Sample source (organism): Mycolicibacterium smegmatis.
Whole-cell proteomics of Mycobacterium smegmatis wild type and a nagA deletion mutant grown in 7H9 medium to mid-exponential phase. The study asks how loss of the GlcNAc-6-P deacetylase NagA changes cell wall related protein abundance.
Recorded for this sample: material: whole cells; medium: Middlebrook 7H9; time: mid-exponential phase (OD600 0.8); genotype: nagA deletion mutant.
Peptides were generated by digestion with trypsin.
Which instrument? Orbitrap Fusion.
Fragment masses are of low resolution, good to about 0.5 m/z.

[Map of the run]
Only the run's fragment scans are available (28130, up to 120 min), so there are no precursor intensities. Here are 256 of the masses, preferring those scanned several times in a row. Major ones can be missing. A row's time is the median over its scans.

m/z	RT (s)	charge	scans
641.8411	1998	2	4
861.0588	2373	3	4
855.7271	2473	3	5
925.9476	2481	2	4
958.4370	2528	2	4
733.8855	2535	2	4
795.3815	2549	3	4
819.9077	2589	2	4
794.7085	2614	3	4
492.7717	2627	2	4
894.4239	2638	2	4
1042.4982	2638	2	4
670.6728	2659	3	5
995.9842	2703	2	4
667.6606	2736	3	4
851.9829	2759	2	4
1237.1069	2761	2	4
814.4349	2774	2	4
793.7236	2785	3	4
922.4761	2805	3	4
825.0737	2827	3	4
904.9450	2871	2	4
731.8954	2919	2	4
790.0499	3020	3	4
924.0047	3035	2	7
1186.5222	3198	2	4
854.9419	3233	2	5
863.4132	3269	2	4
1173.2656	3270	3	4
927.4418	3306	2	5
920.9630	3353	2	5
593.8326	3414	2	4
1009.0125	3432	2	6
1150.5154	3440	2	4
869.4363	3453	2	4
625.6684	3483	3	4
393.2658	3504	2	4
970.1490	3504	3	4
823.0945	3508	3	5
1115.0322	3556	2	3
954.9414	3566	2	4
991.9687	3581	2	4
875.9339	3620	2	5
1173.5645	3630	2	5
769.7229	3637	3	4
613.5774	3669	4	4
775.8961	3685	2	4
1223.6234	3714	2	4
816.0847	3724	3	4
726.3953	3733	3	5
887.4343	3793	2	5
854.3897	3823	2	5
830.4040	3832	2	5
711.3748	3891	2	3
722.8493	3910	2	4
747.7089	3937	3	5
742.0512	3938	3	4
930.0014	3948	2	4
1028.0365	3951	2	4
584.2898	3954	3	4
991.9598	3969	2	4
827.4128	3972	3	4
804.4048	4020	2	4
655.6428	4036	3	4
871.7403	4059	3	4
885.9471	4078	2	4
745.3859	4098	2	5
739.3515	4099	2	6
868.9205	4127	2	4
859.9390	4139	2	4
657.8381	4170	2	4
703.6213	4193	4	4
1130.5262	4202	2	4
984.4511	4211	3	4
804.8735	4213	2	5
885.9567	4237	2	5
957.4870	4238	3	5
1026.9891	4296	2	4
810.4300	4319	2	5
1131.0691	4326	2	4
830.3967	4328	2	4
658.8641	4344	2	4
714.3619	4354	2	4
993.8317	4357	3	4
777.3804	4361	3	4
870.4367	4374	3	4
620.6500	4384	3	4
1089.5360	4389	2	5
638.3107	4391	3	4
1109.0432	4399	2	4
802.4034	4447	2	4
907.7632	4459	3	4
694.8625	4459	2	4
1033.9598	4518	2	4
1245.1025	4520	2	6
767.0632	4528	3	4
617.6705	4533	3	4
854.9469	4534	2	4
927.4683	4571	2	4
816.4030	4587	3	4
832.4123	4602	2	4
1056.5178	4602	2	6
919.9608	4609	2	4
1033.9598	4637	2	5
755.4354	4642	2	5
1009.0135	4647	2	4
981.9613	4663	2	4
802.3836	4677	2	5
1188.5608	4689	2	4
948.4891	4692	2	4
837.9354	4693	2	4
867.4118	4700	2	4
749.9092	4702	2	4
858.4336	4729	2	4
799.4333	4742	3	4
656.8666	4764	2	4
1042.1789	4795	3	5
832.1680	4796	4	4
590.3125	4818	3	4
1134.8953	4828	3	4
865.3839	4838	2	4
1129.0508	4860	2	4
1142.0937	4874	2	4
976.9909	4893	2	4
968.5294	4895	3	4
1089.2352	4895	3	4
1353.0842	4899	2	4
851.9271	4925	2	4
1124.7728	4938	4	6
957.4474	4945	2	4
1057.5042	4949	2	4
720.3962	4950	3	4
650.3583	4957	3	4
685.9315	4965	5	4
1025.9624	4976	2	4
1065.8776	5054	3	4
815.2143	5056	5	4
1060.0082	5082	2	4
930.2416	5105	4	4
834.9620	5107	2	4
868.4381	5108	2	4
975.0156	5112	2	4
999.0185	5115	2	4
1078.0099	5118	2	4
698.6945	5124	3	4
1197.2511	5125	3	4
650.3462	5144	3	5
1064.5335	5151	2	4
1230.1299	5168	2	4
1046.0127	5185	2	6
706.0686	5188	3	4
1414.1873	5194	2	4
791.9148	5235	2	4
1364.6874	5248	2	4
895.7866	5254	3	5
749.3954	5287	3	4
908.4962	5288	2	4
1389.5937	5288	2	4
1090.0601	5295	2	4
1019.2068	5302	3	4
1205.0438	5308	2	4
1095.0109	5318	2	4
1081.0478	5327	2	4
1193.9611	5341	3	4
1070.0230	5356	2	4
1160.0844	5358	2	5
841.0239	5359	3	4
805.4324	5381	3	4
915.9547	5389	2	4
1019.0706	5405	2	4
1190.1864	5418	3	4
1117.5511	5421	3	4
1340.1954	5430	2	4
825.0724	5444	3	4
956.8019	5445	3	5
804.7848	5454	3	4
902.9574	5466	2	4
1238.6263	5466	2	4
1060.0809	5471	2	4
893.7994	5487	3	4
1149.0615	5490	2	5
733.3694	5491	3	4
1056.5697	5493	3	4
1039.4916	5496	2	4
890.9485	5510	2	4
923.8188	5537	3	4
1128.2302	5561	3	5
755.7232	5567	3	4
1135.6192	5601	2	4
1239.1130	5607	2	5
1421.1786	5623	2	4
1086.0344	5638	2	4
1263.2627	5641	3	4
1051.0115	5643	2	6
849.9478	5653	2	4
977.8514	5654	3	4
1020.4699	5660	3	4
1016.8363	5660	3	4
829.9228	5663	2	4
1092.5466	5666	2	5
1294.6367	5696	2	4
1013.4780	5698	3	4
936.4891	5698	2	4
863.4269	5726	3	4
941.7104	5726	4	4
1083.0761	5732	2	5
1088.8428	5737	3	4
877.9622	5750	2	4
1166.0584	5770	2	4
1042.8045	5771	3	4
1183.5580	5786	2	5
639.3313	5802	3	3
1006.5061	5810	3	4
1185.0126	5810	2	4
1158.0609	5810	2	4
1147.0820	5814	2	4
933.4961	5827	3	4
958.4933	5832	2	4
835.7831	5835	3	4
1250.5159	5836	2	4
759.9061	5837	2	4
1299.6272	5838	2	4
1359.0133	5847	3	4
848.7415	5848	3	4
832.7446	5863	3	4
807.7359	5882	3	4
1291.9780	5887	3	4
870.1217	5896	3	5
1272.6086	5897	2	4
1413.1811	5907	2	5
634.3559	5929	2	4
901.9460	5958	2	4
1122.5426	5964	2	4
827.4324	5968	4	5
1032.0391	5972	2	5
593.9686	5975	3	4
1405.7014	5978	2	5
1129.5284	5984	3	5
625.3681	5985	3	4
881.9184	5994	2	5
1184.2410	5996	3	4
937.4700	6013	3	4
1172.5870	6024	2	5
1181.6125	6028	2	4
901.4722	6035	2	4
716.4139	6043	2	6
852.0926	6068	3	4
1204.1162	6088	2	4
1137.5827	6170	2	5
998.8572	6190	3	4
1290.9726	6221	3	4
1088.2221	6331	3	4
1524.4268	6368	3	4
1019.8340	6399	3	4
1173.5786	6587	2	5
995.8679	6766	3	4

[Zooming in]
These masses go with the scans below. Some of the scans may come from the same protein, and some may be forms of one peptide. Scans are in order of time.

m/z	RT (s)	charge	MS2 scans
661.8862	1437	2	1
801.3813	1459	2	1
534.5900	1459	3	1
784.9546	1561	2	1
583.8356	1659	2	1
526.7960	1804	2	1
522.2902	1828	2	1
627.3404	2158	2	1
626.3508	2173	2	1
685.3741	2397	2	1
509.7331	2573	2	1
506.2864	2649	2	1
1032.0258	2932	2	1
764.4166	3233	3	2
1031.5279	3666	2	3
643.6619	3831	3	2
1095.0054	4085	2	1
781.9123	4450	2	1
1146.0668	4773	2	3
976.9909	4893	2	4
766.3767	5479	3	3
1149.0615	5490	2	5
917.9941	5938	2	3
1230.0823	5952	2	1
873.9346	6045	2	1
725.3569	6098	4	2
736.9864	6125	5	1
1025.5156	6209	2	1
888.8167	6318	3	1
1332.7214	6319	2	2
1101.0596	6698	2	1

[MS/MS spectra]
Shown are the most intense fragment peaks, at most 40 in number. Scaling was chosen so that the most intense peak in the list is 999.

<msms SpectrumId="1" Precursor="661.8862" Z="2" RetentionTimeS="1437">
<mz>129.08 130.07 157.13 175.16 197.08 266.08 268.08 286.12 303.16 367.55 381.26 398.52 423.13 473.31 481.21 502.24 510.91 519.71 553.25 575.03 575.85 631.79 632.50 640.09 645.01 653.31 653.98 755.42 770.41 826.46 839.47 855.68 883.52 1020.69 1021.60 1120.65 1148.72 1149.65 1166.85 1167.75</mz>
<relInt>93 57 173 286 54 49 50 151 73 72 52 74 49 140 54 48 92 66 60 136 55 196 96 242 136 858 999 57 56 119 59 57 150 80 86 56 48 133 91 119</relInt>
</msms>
Leading candidate: RGALVATTLHQR, probability 99%
From: Methyltransferase type 11 (MSMEI_4202, I7GD84)
Ions assigned: 175.16 [y1], 303.16 [y2], 553.25 [y4], 755.42 [y6], 826.46 [y7], 519.71 [y9(2+)], 1166.85 [y11], 770.41 [b8], 883.52 [b9], 157.13 [y1-H2O], 286.12 [y2-NH3], 423.13 [y3-NH3], 1021.60 [y9-NH3], 1149.65 [y11-NH3], 197.08 [b2-NH3], 268.08 [b3-NH3], 381.26 [b4-NH3], 129.08 [a1], 855.68 [a9], 1120.65 [a11], 510.91 [b10(2+) or y9-H2O(2+)], 575.03 [b11(2+) or y11-H2O(2+)], 653.31 [prec-H2O(2+)]

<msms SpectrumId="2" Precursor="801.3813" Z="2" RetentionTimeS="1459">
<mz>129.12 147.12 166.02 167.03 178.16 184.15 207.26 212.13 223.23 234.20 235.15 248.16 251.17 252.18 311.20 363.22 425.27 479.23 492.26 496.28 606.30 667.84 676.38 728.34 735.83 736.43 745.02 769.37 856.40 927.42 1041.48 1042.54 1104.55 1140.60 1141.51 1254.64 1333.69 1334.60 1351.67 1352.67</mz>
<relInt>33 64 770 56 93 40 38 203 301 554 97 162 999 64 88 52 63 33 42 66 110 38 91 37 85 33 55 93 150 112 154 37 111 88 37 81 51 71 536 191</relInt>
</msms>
Leading candidate: IHPNVNASYNEDTK, probability 99%
From: Dihydrolipoamide acetyltransferase component of pyruvate dehydrogenase complex (sucB, I7GD73)
Ions assigned: 147.12 [y1], 248.16 [y2], 363.22 [y3], 492.26 [y4], 606.30 [y5], 769.37 [y6], 856.40 [y7], 927.42 [y8], 1041.48 [y9], 1140.60 [y10], 1254.64 [y11], 1351.67 [y12], 676.38 [y12(2+)], 745.02 [y13(2+)], 251.17 [b2], 129.12 [y1-H2O], 1333.69 [y12-H2O], 1334.60 [y12-NH3], 735.83 [y13-H2O(2+)], 223.23 [a2], 1042.54 [y9 13C], 1141.51 [y10 13C], 1352.67 [y12 13C]

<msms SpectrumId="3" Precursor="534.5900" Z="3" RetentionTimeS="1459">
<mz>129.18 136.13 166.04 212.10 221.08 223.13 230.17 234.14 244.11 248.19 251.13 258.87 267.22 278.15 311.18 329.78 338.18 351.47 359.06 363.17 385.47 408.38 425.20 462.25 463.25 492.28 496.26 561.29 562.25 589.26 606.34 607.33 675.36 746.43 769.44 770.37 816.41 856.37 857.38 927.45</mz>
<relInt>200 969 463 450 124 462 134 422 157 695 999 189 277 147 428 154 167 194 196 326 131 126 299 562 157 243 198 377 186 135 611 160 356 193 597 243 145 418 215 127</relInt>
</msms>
Same neutral mass as scan 2, in a different charge state and at about the same time. Shared peaks include scan 2's b2, y2, y3, y4, y5, y6, y7 and y8.
Leading candidate: IHPNVNASYNEDTK, probability 99%
From: Dihydrolipoamide acetyltransferase component of pyruvate dehydrogenase complex (sucB, I7GD73)
Ions assigned: 248.19 [y2], 363.17 [y3], 492.28 [y4], 606.34 [y5], 769.44 [y6], 385.47 [y6(2+)], 856.37 [y7], 927.45 [y8], 251.13 [b2], 462.25 [b4], 561.29 [b5], 675.36 [b6], 338.18 [b6(2+)], 746.43 [b7], 129.18 [y1-H2O], 230.17 [y2-H2O], 589.26 [y5-NH3], 816.41 [b8-NH3], 408.38 [b8-H2O(2+)], 223.13 [a2], 136.13 [imm(Y)], 463.25 [b4 13C], 562.25 [b5 13C], 607.33 [y5 13C], 770.37 [y6 13C], 857.38 [y7 13C]

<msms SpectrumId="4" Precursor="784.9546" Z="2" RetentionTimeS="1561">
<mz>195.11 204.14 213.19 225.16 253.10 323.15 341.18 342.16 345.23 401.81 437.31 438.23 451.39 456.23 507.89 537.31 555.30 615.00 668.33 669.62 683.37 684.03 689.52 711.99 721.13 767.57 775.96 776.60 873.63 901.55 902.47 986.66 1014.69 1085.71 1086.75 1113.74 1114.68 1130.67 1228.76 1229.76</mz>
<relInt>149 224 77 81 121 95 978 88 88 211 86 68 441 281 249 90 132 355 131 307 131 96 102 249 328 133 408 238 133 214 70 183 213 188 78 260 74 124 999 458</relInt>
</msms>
Leading candidate: AIRPGGHLVIVDHGK, probability 99%
From: Methyltransferase type 11 (MSMEI_4202, I7GD84)
Ions assigned: 204.14 [y2], 341.18 [y3], 456.23 [y4], 555.30 [y5], 668.33 [y6], 767.57 [y7], 689.52 [b7], 345.23 [b7(2+)], 401.81 [b8(2+)], 901.55 [b9], 451.39 [b9(2+)], 1014.69 [b10], 507.89 [b10(2+)], 1113.74 [b11], 683.37 [b13(2+)], 711.99 [b14(2+)], 537.31 [y5-H2O], 986.66 [a10], 1085.71 [a11], 323.15 [y3-H2O or b3-H2O], 615.00 [y12(2+) or b12(2+)], 1228.76 [y12 or b12], 775.96 [prec-H2O(2+)], 902.47 [b9 13C]

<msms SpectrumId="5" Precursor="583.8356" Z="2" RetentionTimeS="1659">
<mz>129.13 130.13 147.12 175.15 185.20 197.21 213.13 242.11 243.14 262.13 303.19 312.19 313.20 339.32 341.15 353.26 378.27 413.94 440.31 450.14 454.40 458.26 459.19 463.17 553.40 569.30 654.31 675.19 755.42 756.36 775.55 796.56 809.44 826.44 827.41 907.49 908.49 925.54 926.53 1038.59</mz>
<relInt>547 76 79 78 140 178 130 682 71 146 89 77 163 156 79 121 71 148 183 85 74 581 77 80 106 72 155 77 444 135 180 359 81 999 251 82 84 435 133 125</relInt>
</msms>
Relative to scan 1, the neutral mass is about 156.10 Da lighter. The peaks in common include scan 1's y1, y2, y4, y6 and y7.
Leading candidate: GALVATTLHQR, probability 99%
From: Methyltransferase type 11 (MSMEI_4202, I7GD84)
Ions assigned: 175.15 [y1], 303.19 [y2], 440.31 [y3], 553.40 [y4], 654.31 [y5], 755.42 [y6], 378.27 [y6(2+)], 826.44 [y7], 413.94 [y7(2+)], 925.54 [y8], 463.17 [y8(2+)], 1038.59 [y9], 129.13 [b2], 242.11 [b3], 341.15 [b4], 809.44 [y7-NH3], 907.49 [y8-H2O], 908.49 [y8-NH3], 454.40 [y8-H2O(2+)], 313.20 [a4], 756.36 [y6 13C], 827.41 [y7 13C], 926.53 [y8 13C]

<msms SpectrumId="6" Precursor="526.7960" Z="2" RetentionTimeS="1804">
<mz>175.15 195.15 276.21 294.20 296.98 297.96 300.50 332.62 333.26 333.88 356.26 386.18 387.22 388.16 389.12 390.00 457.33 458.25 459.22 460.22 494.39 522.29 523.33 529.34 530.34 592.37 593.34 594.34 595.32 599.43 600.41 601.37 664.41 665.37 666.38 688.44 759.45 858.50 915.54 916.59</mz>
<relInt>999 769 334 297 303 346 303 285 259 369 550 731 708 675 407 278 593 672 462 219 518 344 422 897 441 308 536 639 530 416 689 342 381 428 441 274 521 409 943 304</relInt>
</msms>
Leading candidate: HGVAAITLDR, probability 99%
From: Aminotransferase class IV (dat, I7GEU9)
Ions assigned: 175.15 [y1], 688.44 [y6], 759.45 [y7], 858.50 [y8], 915.54 [y9], 458.25 [y9(2+)], 195.15 [b2], 294.20 [b3], 916.59 [y9 13C]

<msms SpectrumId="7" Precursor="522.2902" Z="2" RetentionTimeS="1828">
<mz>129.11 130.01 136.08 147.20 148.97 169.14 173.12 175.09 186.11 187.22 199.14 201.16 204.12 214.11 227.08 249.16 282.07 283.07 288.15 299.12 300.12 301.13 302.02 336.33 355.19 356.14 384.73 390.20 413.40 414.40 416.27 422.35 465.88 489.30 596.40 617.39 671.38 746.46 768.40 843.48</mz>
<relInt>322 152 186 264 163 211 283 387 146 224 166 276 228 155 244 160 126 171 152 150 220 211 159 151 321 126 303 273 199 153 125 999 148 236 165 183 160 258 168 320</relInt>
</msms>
Leading candidate: ISPEQVSVGK, probability 99%
From: Glutaryl-CoA dehydrogenase (MSMEG_5267, A0R2X4)
Ions assigned: 147.20 [y1], 204.12 [y2], 390.20 [y4], 489.30 [y5], 617.39 [y6], 746.46 [y7], 843.48 [y8], 422.35 [y8(2+)], 465.88 [y9(2+)], 201.16 [b2], 129.11 [y1-H2O], 186.11 [y2-H2O], 173.12 [a2]

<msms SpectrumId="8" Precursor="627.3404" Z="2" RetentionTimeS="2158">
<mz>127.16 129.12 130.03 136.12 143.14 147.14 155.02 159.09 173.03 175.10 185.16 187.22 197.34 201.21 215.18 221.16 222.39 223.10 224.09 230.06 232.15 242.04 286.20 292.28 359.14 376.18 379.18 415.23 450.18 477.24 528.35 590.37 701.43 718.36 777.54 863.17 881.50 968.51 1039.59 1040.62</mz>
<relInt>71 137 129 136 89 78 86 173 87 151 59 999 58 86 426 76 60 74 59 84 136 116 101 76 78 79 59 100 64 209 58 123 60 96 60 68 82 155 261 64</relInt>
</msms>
Leading candidate: TLASYQITQTK, probability 99%
From: Glutaryl-CoA dehydrogenase (MSMEG_5267, A0R2X4)
Ions assigned: 147.14 [y1], 376.18 [y3], 477.24 [y4], 590.37 [y5], 718.36 [y6], 881.50 [y7], 968.51 [y8], 1039.59 [y9], 215.18 [b2], 286.20 [b3], 777.54 [b7], 129.12 [y1-H2O], 359.14 [y3-NH3], 701.43 [y6-NH3], 187.22 [a2], 136.12 [imm(Y)], 1040.62 [y9 13C]

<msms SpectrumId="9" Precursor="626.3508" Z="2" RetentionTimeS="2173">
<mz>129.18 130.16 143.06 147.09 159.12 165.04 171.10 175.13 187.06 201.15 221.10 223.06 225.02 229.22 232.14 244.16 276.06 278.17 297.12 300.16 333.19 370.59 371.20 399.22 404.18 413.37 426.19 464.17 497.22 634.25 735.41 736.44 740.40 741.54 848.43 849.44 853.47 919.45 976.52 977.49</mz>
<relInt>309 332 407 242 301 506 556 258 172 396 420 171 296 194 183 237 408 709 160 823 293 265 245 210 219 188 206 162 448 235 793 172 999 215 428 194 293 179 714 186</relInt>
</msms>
Leading candidate: VAEVLPAEQAPK, probability 99%
From: a variant or close relative of Zinc-binding alcohol dehydrogenase (MSMEG_4064, A0QZL1)
Ions assigned: 147.09 [y1], 244.16 [y2], 740.40 [y7], 853.47 [y8], 171.10 [b2], 300.16 [b3], 399.22 [b4], 129.18 [y1-H2O], 297.12 [y3-H2O], 426.19 [y4-NH3], 919.45 [b9-H2O], 143.06 [a2], 371.20 [a4], 741.54 [y7 13C]

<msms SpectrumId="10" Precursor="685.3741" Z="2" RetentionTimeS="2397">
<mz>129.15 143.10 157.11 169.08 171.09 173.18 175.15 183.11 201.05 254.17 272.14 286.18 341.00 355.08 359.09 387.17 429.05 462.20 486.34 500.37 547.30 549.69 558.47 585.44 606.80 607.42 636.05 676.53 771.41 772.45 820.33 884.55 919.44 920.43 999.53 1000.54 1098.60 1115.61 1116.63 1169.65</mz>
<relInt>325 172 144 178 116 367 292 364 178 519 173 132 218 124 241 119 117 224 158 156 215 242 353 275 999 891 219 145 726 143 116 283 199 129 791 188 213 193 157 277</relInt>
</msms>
Leading candidate: VTAVDISHTALSR, probability 99%
From: Methyltransferase type 11 (MSMEI_4202, I7GD84)
Ions assigned: 175.15 [y1], 547.30 [y5], 771.41 [y7], 884.55 [y8], 999.53 [y9], 500.37 [y9(2+)], 1098.60 [y10], 1169.65 [y11], 585.44 [y11(2+)], 636.05 [y12(2+)], 201.05 [b2], 272.14 [b3], 486.34 [b5], 157.11 [y1-H2O], 183.11 [b2-H2O], 254.17 [b3-H2O], 173.18 [a2], 676.53 [prec-H2O(2+)], 772.45 [y7 13C], 1000.54 [y9 13C]

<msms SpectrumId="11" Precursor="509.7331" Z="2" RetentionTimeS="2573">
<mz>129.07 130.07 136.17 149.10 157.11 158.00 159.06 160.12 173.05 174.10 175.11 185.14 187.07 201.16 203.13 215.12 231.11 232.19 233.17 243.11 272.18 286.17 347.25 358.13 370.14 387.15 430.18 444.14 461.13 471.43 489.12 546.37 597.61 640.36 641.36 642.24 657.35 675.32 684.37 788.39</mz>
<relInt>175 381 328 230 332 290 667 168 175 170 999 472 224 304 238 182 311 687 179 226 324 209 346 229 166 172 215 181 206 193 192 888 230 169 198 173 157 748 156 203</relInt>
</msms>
Leading candidate: DDLEGWQR, probability 99%
From: DUF2000 domain-containing protein (MSMEG_2589, A0QVI8)
Ions assigned: 175.11 [y1], 489.12 [y3], 546.37 [y4], 675.32 [y5], 788.39 [y6], 231.11 [b2], 157.11 [y1-H2O], 286.17 [y2-NH3], 657.35 [y5-H2O], 203.13 [a2], 159.06 [imm(W)]

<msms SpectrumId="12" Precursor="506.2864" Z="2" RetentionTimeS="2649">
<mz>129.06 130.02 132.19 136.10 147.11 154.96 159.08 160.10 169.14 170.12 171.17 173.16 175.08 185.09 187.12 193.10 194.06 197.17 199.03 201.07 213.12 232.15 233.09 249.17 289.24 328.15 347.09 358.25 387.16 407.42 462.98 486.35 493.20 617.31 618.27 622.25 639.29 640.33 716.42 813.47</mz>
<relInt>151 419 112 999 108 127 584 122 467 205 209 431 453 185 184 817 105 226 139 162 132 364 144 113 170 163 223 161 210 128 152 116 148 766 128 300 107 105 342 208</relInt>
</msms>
Leading candidate: VVPVMVPDR, probability 99%
From: Zinc-binding alcohol dehydrogenase (MSMEG_4064, A0QZL1)
Ions assigned: 175.08 [y1], 387.16 [y3], 486.35 [y4], 617.31 [y5], 716.42 [y6], 813.47 [y7], 407.42 [y7(2+)], 199.03 [b2], 171.17 [a2], 618.27 [y5 13C]

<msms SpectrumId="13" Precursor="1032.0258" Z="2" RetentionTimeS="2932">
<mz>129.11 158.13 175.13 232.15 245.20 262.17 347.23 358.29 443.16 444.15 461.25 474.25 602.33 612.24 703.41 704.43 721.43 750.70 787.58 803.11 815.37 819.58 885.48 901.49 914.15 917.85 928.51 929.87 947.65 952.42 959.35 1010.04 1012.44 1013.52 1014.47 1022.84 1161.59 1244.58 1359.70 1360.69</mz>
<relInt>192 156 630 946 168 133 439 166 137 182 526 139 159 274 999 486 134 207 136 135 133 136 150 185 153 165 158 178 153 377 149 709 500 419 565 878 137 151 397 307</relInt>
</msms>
Leading candidate: STQLGREETLEDTGAVLSR picked at isotope +1, probability 90%
From: Ornithine carbamoyltransferase (argF, A0QYS8)
Ions assigned: 175.13 [y1], 262.17 [y2], 602.33 [y6], 703.41 [y7], 947.65 [y9], 1161.59 [y11], 901.49 [b8], 1244.58 [b11], 1359.70 [b12], 158.13 [y1-NH3], 245.20 [y2-NH3], 358.29 [y3-NH3], 928.51 [y17-H2O(2+)], 474.25 [y4 or y9(2+)], 1022.84 [prec-H2O(2+)], 704.43 [y7 13C], 1360.69 [b12 13C]

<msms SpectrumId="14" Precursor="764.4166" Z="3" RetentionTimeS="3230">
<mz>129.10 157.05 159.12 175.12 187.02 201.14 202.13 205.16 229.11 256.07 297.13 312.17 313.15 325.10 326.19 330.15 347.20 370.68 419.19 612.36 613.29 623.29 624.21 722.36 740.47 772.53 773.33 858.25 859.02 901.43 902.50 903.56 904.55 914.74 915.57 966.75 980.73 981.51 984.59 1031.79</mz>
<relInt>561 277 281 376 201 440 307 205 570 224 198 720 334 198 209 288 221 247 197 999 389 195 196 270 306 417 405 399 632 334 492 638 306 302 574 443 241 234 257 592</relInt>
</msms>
Leading candidate: SNGTPTHTLSVLVEDKPGVLAR, probability 90%
From: Acetolactate synthase small subunit (ilvH, A0QUX7)
Ions assigned: 175.12 [y1], 612.36 [y6], 740.47 [y7], 370.68 [y7(2+)], 984.59 [y9], 966.75 [y18(2+)], 157.05 [y1-H2O], 722.36 [y7-H2O], 613.29 [y6 13C]

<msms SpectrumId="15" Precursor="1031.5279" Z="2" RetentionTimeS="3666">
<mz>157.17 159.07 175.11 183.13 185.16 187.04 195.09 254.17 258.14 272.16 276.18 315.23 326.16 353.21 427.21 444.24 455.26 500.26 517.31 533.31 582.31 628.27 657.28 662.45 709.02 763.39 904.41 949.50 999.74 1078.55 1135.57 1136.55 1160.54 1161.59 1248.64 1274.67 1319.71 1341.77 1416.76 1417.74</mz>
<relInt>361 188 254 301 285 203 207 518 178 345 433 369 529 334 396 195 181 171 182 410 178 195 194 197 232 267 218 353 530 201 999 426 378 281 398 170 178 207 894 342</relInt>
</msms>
Leading candidate: AISVQM(+15.99)PALGESVTEGTVTR, probability 99%
From: Dihydrolipoamide acetyltransferase component of pyruvate dehydrogenase complex (sucB, I7GD73)
Ions assigned: 175.11 [y1], 276.18 [y2], 533.31 [y5], 662.45 [y6], 763.39 [y7], 949.50 [y9], 1078.55 [y10], 1135.57 [y11], 1248.64 [y12], 1319.71 [y13], 1416.76 [y14], 709.02 [y14(2+)], 185.16 [b2], 272.16 [b3], 258.14 [y2-H2O], 254.17 [b3-H2O], 353.21 [b4-H2O], 628.27 [b6-H2O], 157.17 [a2], 1136.55 [y11 13C], 1417.74 [y14 13C]

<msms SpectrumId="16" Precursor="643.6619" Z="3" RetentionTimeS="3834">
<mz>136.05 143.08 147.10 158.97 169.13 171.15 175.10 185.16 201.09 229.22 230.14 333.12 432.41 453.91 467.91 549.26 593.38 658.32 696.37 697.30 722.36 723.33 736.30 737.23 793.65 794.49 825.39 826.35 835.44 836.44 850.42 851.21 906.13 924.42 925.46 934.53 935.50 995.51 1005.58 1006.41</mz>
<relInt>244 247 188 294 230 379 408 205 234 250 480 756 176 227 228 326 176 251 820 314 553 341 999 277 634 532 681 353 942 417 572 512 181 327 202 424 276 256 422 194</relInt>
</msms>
Leading candidate: LVAHDGELVAVEFTDGTR, probability 99%
From: Methyltransferase type 11 (MSMEI_4202, I7GD84)
Ions assigned: 175.10 [y1], 333.12 [y3], 549.26 [y5], 696.37 [y6], 825.39 [y7], 924.42 [y8], 995.51 [y9], 593.38 [b6], 722.36 [b7], 835.44 [b8], 934.53 [b9], 467.91 [b9(2+)], 1005.58 [b10], 185.16 [a2], 697.30 [y6 13C], 723.33 [b7 13C], 826.35 [y7 13C], 836.44 [b8 13C], 925.46 [y8 13C], 935.50 [b9 13C], 1006.41 [b10 13C]

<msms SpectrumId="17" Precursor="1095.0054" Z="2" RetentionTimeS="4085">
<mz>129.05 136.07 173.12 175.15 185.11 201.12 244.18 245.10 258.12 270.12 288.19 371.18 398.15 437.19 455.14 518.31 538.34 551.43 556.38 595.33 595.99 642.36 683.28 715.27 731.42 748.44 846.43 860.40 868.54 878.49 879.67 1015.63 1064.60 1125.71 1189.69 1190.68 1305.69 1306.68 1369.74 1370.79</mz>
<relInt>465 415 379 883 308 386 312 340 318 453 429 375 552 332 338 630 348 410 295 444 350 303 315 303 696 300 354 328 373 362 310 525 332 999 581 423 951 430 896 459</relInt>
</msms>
Leading candidate: EATGPDGQPM(+15.99)PM(+15.99)VDNVMVLR, probability 90%
From: Methyltransferase type 11 (MSMEI_4202, I7GD84)
Ions assigned: 175.15 [y1], 288.19 [y2], 518.31 [y4], 731.42 [y6], 846.43 [y7], 1189.69 [y10], 595.33 [y10(2+)], 201.12 [b2], 270.12 [y2-H2O], 173.12 [a2], 1190.68 [y10 13C]

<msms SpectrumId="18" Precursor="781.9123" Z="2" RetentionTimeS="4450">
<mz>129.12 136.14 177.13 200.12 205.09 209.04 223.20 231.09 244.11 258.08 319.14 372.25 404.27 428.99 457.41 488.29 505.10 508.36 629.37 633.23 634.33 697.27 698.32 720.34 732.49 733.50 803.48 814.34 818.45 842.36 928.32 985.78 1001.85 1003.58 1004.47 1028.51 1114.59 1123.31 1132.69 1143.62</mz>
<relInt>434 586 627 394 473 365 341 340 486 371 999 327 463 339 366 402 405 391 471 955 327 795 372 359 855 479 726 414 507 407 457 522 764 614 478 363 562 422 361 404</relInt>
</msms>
Leading candidate: GFNIQSLAVGATEQK, probability 99%
From: Acetolactate synthase small subunit (ilvH, A0QUX7)
Ions assigned: 404.27 [y3], 633.23 [y6], 732.49 [y7], 803.48 [y8], 1003.58 [y10], 205.09 [b2], 319.14 [b3], 129.12 [y1-H2O], 629.37 [b6-H2O], 177.13 [a2], 634.33 [y6 13C], 733.50 [y7 13C], 1004.47 [y10 13C]

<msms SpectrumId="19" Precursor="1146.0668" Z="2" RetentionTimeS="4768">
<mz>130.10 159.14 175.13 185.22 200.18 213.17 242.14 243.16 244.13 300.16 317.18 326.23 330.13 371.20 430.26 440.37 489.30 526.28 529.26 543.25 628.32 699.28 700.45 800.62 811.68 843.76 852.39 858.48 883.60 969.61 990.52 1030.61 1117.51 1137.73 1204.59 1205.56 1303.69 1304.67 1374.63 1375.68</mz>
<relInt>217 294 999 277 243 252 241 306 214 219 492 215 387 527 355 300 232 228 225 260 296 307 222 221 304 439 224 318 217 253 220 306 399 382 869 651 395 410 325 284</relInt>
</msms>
Leading candidate: AGIEEAGAFAAVSSGDNSNIIAAR, probability 99%
From: Trk system potassium uptake protein TrkA (MSMEG_2771, A0QW14)
Ions assigned: 175.13 [y1], 317.18 [y3], 430.26 [y4], 858.48 [y8], 1030.61 [y10], 1117.51 [y11], 1204.59 [y12], 1303.69 [y13], 1374.63 [y14], 242.14 [b3], 371.20 [b4], 628.32 [b7], 699.28 [b8], 300.16 [y3-NH3], 526.28 [y5-NH3], 543.25 [a6 or y5], 1205.56 [y12 13C], 1375.68 [y14 13C]

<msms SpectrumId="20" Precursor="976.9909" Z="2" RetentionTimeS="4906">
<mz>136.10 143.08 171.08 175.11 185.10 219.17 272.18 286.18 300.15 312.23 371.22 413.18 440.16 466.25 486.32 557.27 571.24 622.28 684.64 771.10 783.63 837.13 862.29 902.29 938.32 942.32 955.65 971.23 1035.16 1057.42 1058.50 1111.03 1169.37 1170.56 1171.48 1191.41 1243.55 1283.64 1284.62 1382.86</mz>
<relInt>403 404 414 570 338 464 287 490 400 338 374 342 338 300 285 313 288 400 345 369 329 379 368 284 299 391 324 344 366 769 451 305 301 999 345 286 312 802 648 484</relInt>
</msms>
Leading candidate: LADSALVLIDC(+57.02)QNTYTR, probability 99%
From: Isochorismatase hydrolase (MSMEG_4976, A0R239)
Ions assigned: 175.11 [y1], 942.32 [y7], 1057.42 [y8], 1170.56 [y9], 1283.64 [y10], 185.10 [b2], 300.15 [b3], 571.24 [b6], 440.16 [b5-H2O], 272.18 [a3], 136.10 [imm(Y)], 1058.50 [y8 13C], 1171.48 [y9 13C], 1284.62 [y10 13C]

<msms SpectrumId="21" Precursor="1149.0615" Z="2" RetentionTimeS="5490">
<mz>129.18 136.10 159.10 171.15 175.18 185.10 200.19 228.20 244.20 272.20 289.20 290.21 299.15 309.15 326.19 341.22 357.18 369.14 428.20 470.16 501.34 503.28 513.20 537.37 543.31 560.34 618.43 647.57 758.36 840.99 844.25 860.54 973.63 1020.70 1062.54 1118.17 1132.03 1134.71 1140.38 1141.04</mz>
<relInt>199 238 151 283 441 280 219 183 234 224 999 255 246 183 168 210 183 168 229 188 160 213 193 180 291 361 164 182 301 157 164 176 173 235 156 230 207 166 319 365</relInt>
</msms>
Leading candidate: GLSPSIFTAELFSTGNDRDNR, probability 90%
From: DUF2000 domain-containing protein (MSMEG_2589, A0QVI8)
Ions assigned: 175.18 [y1], 289.20 [y2], 560.34 [y4], 1020.70 [y18(2+)], 171.15 [b2], 272.20 [y2-NH3], 543.31 [y4-NH3], 537.37 [b6-H2O], 1140.38 [prec-H2O(2+)], 1141.04 [prec-NH3(2+)]

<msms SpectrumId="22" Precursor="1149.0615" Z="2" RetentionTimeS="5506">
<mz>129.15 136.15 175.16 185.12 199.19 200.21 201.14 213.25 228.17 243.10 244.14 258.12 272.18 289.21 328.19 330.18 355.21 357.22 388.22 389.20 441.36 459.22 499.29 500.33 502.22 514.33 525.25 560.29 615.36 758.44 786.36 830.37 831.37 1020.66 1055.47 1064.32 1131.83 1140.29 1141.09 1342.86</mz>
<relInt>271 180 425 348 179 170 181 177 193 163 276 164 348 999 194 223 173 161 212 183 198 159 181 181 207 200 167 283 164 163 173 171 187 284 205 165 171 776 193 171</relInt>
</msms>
Same precursor as scan 21 and at about the same time. Shared peaks include that scan's y1, y2, y4 and y18(2+).
Leading candidate: GLSPSIFTAELFSTGNDRDNR, probability 90%
From: DUF2000 domain-containing protein (MSMEG_2589, A0QVI8)
Ions assigned: 175.16 [y1], 289.21 [y2], 560.29 [y4], 1020.66 [y18(2+)], 1064.32 [y19(2+)], 258.12 [b3], 355.21 [b4], 272.18 [y2-NH3], 1140.29 [prec-H2O(2+)]

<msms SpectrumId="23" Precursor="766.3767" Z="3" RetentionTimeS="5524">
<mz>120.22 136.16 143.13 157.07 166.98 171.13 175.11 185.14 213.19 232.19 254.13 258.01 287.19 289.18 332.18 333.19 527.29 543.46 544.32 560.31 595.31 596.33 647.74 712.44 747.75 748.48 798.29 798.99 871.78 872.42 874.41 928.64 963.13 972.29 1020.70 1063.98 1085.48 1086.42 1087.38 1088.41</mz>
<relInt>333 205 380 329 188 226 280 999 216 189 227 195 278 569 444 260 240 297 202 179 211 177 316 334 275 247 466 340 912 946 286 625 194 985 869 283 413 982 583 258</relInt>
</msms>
The same neutral mass as scan 21, at another charge. Shared peaks include scan 21's b2, y1, y2, y4 and y18(2+).
Leading candidate: GLSPSIFTAELFSTGNDRDNR, probability 99%
From: DUF2000 domain-containing protein (MSMEG_2589, A0QVI8)
Ions assigned: 175.11 [y1], 289.18 [y2], 560.31 [y4], 647.74 [y11(2+)], 712.44 [y12(2+)], 798.29 [y14(2+)], 871.78 [y15(2+)], 928.64 [y16(2+)], 972.29 [y17(2+)], 1020.70 [y18(2+)], 1063.98 [y19(2+)], 171.13 [b2], 258.01 [b3], 874.41 [b9], 157.07 [y1-H2O], 963.13 [y17-H2O(2+)], 143.13 [a2], 747.75 [y13(2+) or y20(3+)], 120.22 [imm(F)]

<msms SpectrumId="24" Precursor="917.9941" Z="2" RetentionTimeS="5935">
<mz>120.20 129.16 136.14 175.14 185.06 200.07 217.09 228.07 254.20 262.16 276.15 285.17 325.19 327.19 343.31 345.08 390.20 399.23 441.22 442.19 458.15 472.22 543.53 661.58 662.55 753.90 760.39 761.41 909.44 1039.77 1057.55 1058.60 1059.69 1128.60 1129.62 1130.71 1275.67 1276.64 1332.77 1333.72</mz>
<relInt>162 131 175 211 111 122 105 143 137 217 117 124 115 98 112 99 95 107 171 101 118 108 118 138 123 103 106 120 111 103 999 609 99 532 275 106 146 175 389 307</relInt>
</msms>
Leading candidate: GAFNLGFAPTVVAAATATR, probability 99%
From: Isochorismatase hydrolase (MSMEG_4976, A0R239)
Ions assigned: 175.14 [y1], 1057.55 [y11], 1128.60 [y12], 1275.67 [y13], 1332.77 [y14], 129.16 [b2], 390.20 [b4], 761.41 [b8-NH3], 276.15 [b3 or y2], 760.39 [b8-H2O or y8], 120.20 [imm(F)], 1058.60 [y11 13C], 1129.62 [y12 13C], 1333.72 [y14 13C]

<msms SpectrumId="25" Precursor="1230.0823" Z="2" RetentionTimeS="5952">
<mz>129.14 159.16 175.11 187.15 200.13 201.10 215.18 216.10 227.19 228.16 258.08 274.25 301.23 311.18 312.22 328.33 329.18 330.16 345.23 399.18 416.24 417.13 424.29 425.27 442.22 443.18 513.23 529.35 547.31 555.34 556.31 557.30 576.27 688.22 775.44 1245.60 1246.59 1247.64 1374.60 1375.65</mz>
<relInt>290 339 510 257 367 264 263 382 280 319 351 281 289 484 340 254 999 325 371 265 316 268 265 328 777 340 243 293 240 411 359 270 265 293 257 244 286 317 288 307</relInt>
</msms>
Leading candidate: AWSDDIVVLTNGPDGLDDAQTEK, probability 60%
From: Methyltransferase type 11 (MSMEI_4202, I7GD84), if the peptide is right
Ions assigned: 576.27 [y5], 1245.60 [y12], 258.08 [b2], 345.23 [b3], 688.22 [b6], 129.14 [y1-H2O], 442.22 [b4-H2O], 547.31 [a5], 159.16 [imm(W)]

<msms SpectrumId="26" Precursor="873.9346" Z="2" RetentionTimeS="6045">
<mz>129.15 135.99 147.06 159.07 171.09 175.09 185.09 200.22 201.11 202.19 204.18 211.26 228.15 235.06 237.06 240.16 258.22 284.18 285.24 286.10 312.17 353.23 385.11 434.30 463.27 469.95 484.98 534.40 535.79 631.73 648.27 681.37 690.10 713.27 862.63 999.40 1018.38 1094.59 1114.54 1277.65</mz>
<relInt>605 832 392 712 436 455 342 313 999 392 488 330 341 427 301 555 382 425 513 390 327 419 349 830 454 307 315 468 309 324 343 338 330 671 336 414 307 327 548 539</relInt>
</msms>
Leading candidate: IGVTVYDMSSFITEGK, probability 90%
From: Xylitol-binding protein (xypA, A0QYB3)
Ions assigned: 147.06 [y1], 204.18 [y2], 434.30 [y4], 999.40 [y9], 1114.54 [y10], 1277.65 [y11], 171.09 [b2], 129.15 [y1-H2O], 353.23 [b4-H2O], 135.99 [imm(Y)]

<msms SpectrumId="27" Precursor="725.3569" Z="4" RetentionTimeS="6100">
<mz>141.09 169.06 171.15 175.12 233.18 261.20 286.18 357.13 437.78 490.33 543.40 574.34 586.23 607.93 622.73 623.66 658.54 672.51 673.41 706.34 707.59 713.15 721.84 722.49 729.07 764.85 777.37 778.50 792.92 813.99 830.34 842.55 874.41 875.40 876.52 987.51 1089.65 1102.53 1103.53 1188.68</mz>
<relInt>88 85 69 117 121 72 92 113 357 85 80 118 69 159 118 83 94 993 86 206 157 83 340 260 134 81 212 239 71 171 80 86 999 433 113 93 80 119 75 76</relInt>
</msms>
Leading candidate: VPHDHPFPSAEEVLAGLDLPASEWER, probability 99%
From: Methyltransferase type 11 (MSMEI_4202, I7GD84)
Ions assigned: 175.12 [y1], 490.33 [y3], 706.34 [y5], 777.37 [y6], 874.41 [y7], 437.78 [y7(2+)], 987.51 [y8], 1102.53 [y9], 729.07 [y13(2+)], 586.23 [b5], 830.34 [b7], 543.40 [b10(2+)], 607.93 [b11(2+)], 721.84 [b13(2+)], 813.99 [b15(2+)], 842.55 [b16(2+)], 286.18 [y2-H2O], 169.06 [a2], 672.51 [b12(2+) or y12(2+)], 778.50 [b14(2+) or y14(2+)], 875.40 [y7 13C], 1103.53 [y9 13C]

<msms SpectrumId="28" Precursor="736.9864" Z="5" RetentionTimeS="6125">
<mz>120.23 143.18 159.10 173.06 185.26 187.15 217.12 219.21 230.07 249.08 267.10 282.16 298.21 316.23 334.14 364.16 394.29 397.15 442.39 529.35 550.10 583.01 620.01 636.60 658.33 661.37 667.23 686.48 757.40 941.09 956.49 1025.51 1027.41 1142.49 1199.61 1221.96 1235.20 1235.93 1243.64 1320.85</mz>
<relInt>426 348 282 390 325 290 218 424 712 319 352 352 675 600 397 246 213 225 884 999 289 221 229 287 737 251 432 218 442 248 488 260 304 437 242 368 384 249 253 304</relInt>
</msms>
Leading candidate: TAGIPIIHIQHDSGPGSPYDVREEIGAIVESVAPR, probability 90%
From: Isochorismatase hydrolase (MSMEG_4976, A0R239)
Ions assigned: 442.39 [y4], 529.35 [y5], 658.33 [y6], 757.40 [y7], 173.06 [b2], 230.07 [b3], 686.48 [b20(3+)], 661.37 [y18-H2O(3+)]

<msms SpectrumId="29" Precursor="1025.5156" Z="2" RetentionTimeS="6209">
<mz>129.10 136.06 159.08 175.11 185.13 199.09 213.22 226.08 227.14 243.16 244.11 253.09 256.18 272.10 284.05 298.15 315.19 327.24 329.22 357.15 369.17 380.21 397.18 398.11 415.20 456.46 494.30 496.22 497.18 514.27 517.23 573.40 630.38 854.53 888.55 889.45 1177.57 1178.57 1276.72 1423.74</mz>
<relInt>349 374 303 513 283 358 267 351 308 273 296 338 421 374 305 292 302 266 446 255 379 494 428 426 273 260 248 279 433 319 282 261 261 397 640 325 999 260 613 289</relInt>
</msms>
Leading candidate: NGAGDVIFVSSDGFLLEGPR, probability 99%
From: Aminotransferase class IV (dat, I7GEU9)
Ions assigned: 175.11 [y1], 272.10 [y2], 329.22 [y3], 888.55 [y8], 1177.57 [y11], 1276.72 [y12], 1423.74 [y13], 243.16 [b3], 415.20 [b5], 514.27 [b6], 226.08 [b3-NH3], 397.18 [b5-H2O], 496.22 [b6-H2O], 497.18 [b6-NH3], 889.45 [y8 13C], 1178.57 [y11 13C]

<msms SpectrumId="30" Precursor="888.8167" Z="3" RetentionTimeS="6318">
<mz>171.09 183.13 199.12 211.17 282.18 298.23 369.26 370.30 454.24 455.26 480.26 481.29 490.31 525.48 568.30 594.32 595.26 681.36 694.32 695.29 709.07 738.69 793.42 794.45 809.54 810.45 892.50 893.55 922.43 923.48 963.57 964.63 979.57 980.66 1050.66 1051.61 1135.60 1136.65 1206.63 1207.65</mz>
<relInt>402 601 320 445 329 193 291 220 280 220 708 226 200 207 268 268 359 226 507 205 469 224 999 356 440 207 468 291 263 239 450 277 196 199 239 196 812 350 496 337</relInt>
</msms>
Leading candidate: SPLAAQLGAIGAPTPLAGDAVVVDTFGR, probability 99%
From: Methyltransferase type 11 (MSMEI_4202, I7GD84)
Ions assigned: 480.26 [y4], 595.26 [y5], 694.32 [y6], 793.42 [y7], 892.50 [y8], 963.57 [y9], 1135.60 [y11], 1206.63 [y12], 709.07 [y14(2+)], 298.23 [b3], 369.26 [b4], 568.30 [b6], 681.36 [b7], 809.54 [b9], 922.43 [b10], 979.57 [b11], 490.31 [b11(2+)], 1050.66 [b12], 481.29 [y4 13C], 695.29 [y6 13C], 794.45 [y7 13C], 810.45 [b9 13C], 893.55 [y8 13C], 964.63 [y9 13C], 1051.61 [b12 13C], 1136.65 [y11 13C], 1207.65 [y12 13C]

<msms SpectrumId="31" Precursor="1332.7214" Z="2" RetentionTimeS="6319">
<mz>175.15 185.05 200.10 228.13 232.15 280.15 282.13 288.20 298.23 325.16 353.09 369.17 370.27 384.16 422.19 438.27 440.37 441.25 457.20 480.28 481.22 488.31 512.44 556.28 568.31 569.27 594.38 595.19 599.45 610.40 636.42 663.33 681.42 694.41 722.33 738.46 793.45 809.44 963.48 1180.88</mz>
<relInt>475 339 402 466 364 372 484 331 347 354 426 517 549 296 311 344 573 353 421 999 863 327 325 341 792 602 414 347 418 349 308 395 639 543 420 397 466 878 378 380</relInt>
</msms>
Same neutral mass as scan 30, in a different charge state and at about the same time. Shared peaks include scan 30's b4, b6, b7, b9, y4, y6, y7 and y9.
Leading candidate: SPLAAQLGAIGAPTPLAGDAVVVDTFGR, probability 99%
From: Methyltransferase type 11 (MSMEI_4202, I7GD84)
Ions assigned: 175.15 [y1], 232.15 [y2], 480.28 [y4], 694.41 [y6], 793.45 [y7], 963.48 [y9], 185.05 [b2], 298.23 [b3], 369.17 [b4], 440.37 [b5], 568.31 [b6], 681.42 [b7], 738.46 [b8], 809.44 [b9], 280.15 [b3-H2O]

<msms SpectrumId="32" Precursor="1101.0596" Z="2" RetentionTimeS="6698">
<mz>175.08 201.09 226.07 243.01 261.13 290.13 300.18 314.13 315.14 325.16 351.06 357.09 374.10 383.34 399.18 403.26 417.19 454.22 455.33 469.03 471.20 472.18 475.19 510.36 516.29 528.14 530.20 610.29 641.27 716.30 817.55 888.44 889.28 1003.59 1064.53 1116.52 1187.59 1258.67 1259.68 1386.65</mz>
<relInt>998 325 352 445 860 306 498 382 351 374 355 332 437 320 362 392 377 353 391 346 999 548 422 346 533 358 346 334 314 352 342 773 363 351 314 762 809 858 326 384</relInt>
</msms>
Leading candidate: GVMELEGVQAALDATAELLDR, probability 99%
From: Isochorismatase hydrolase (MSMEG_4976, A0R239)
Ions assigned: 175.08 [y1], 290.13 [y2], 403.26 [y3], 516.29 [y4], 817.55 [y7], 888.44 [y8], 1003.59 [y9], 1116.52 [y10], 1187.59 [y11], 1258.67 [y12], 1386.65 [y13], 417.19 [b4], 530.20 [b5], 399.18 [b4-H2O], 641.27 [b6-H2O], 716.30 [b7 or y6], 889.28 [y8 13C], 1259.68 [y12 13C]

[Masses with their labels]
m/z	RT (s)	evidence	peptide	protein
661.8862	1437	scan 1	RGALVATTLHQR	Methyltransferase type 11 (I7GD84)
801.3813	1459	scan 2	IHPNVNASYNEDTK	sucB
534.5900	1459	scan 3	IHPNVNASYNEDTK	sucB
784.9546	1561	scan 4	AIRPGGHLVIVDHGK	Methyltransferase type 11 (I7GD84)
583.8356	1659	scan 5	GALVATTLHQR	Methyltransferase type 11 (I7GD84)
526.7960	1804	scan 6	HGVAAITLDR	dat
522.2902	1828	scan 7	ISPEQVSVGK	Glutaryl-CoA dehydrogenase (A0R2X4)
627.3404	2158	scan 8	TLASYQITQTK	Glutaryl-CoA dehydrogenase (A0R2X4)
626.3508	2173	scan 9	VAEVLPAEQAPK	a variant or close relative of Zinc-binding alcohol dehydrogenase (A0QZL1)
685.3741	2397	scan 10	VTAVDISHTALSR	Methyltransferase type 11 (I7GD84)
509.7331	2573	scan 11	DDLEGWQR	DUF2000 domain-containing protein (A0QVI8)
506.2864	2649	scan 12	VVPVMVPDR	Zinc-binding alcohol dehydrogenase (A0QZL1)
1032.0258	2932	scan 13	STQLGREETLEDTGAVLSR picked at isotope +1	argF
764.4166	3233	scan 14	SNGTPTHTLSVLVEDKPGVLAR	ilvH
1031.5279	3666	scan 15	AISVQM(+15.99)PALGESVTEGTVTR	sucB
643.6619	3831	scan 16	LVAHDGELVAVEFTDGTR	Methyltransferase type 11 (I7GD84)
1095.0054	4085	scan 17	EATGPDGQPM(+15.99)PM(+15.99)VDNVMVLR	Methyltransferase type 11 (I7GD84)
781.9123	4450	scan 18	GFNIQSLAVGATEQK	ilvH
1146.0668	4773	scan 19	AGIEEAGAFAAVSSGDNSNIIAAR	Trk system potassium uptake protein TrkA (A0QW14)
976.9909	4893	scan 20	LADSALVLIDC(+57.02)QNTYTR	Isochorismatase hydrolase (A0R239)
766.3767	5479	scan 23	GLSPSIFTAELFSTGNDRDNR	DUF2000 domain-containing protein (A0QVI8)
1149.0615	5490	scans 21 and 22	GLSPSIFTAELFSTGNDRDNR	DUF2000 domain-containing protein (A0QVI8)
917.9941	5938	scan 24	GAFNLGFAPTVVAAATATR	Isochorismatase hydrolase (A0R239)
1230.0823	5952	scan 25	AWSDDIVVLTNGPDGLDDAQTEK (uncertain)	Methyltransferase type 11 (I7GD84), if the peptide is right
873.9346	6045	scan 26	IGVTVYDMSSFITEGK	xypA
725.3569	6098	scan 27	VPHDHPFPSAEEVLAGLDLPASEWER	Methyltransferase type 11 (I7GD84)
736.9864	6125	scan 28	TAGIPIIHIQHDSGPGSPYDVREEIGAIVESVAPR	Isochorismatase hydrolase (A0R239)
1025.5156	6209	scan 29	NGAGDVIFVSSDGFLLEGPR	dat
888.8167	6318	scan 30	SPLAAQLGAIGAPTPLAGDAVVVDTFGR	Methyltransferase type 11 (I7GD84)
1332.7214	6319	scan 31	SPLAAQLGAIGAPTPLAGDAVVVDTFGR	Methyltransferase type 11 (I7GD84)
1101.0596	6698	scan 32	GVMELEGVQAALDATAELLDR	Isochorismatase hydrolase (A0R239)

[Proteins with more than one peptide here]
- Scans 1, 4, 5, 10, 16, 17, 27, 30 and 31: 8 peptides of Methyltransferase type 11 (MSMEI_4202, I7GD84). These scans cover residues 200-217, 221-260, 372-384, 440-454, 462-487 and 496-515 of its 518 residues. Scan 25 may belong here too.
- Scans 2, 3 and 15: 2 peptides of Dihydrolipoamide acetyltransferase component of pyruvate dehydrogenase complex (sucB, I7GD73). These scans cover residues 2-21 and 420-433 of its 585 residues.
- Scans 6 and 29: 2 peptides of Aminotransferase class IV (dat, I7GEU9). These scans cover residues 125-134 and 168-187 of its 289 residues.
- Scans 7 and 8: 2 peptides of Glutaryl-CoA dehydrogenase (MSMEG_5267, A0R2X4). These scans cover residues 286-296 and 323-332 of its 396 residues.
- Scans 9 and 12: 2 peptides of Zinc-binding alcohol dehydrogenase (MSMEG_4064, A0QZL1) or of its close relatives.
- Scans 11, 21, 22 and 23: 2 peptides of DUF2000 domain-containing protein (MSMEG_2589, A0QVI8). These scans cover residues 13-20 and 80-100 of its 136 residues.
- Scans 14 and 18: 2 peptides of Acetolactate synthase small subunit (ilvH, A0QUX7). These scans cover residues 2-23 and 32-46 of its 170 residues.
- Scans 20, 24, 28 and 32: 4 peptides of Isochorismatase hydrolase (MSMEG_4976, A0R239). These scans cover residues 19-56, 59-93 and 141-159 of its 198 residues.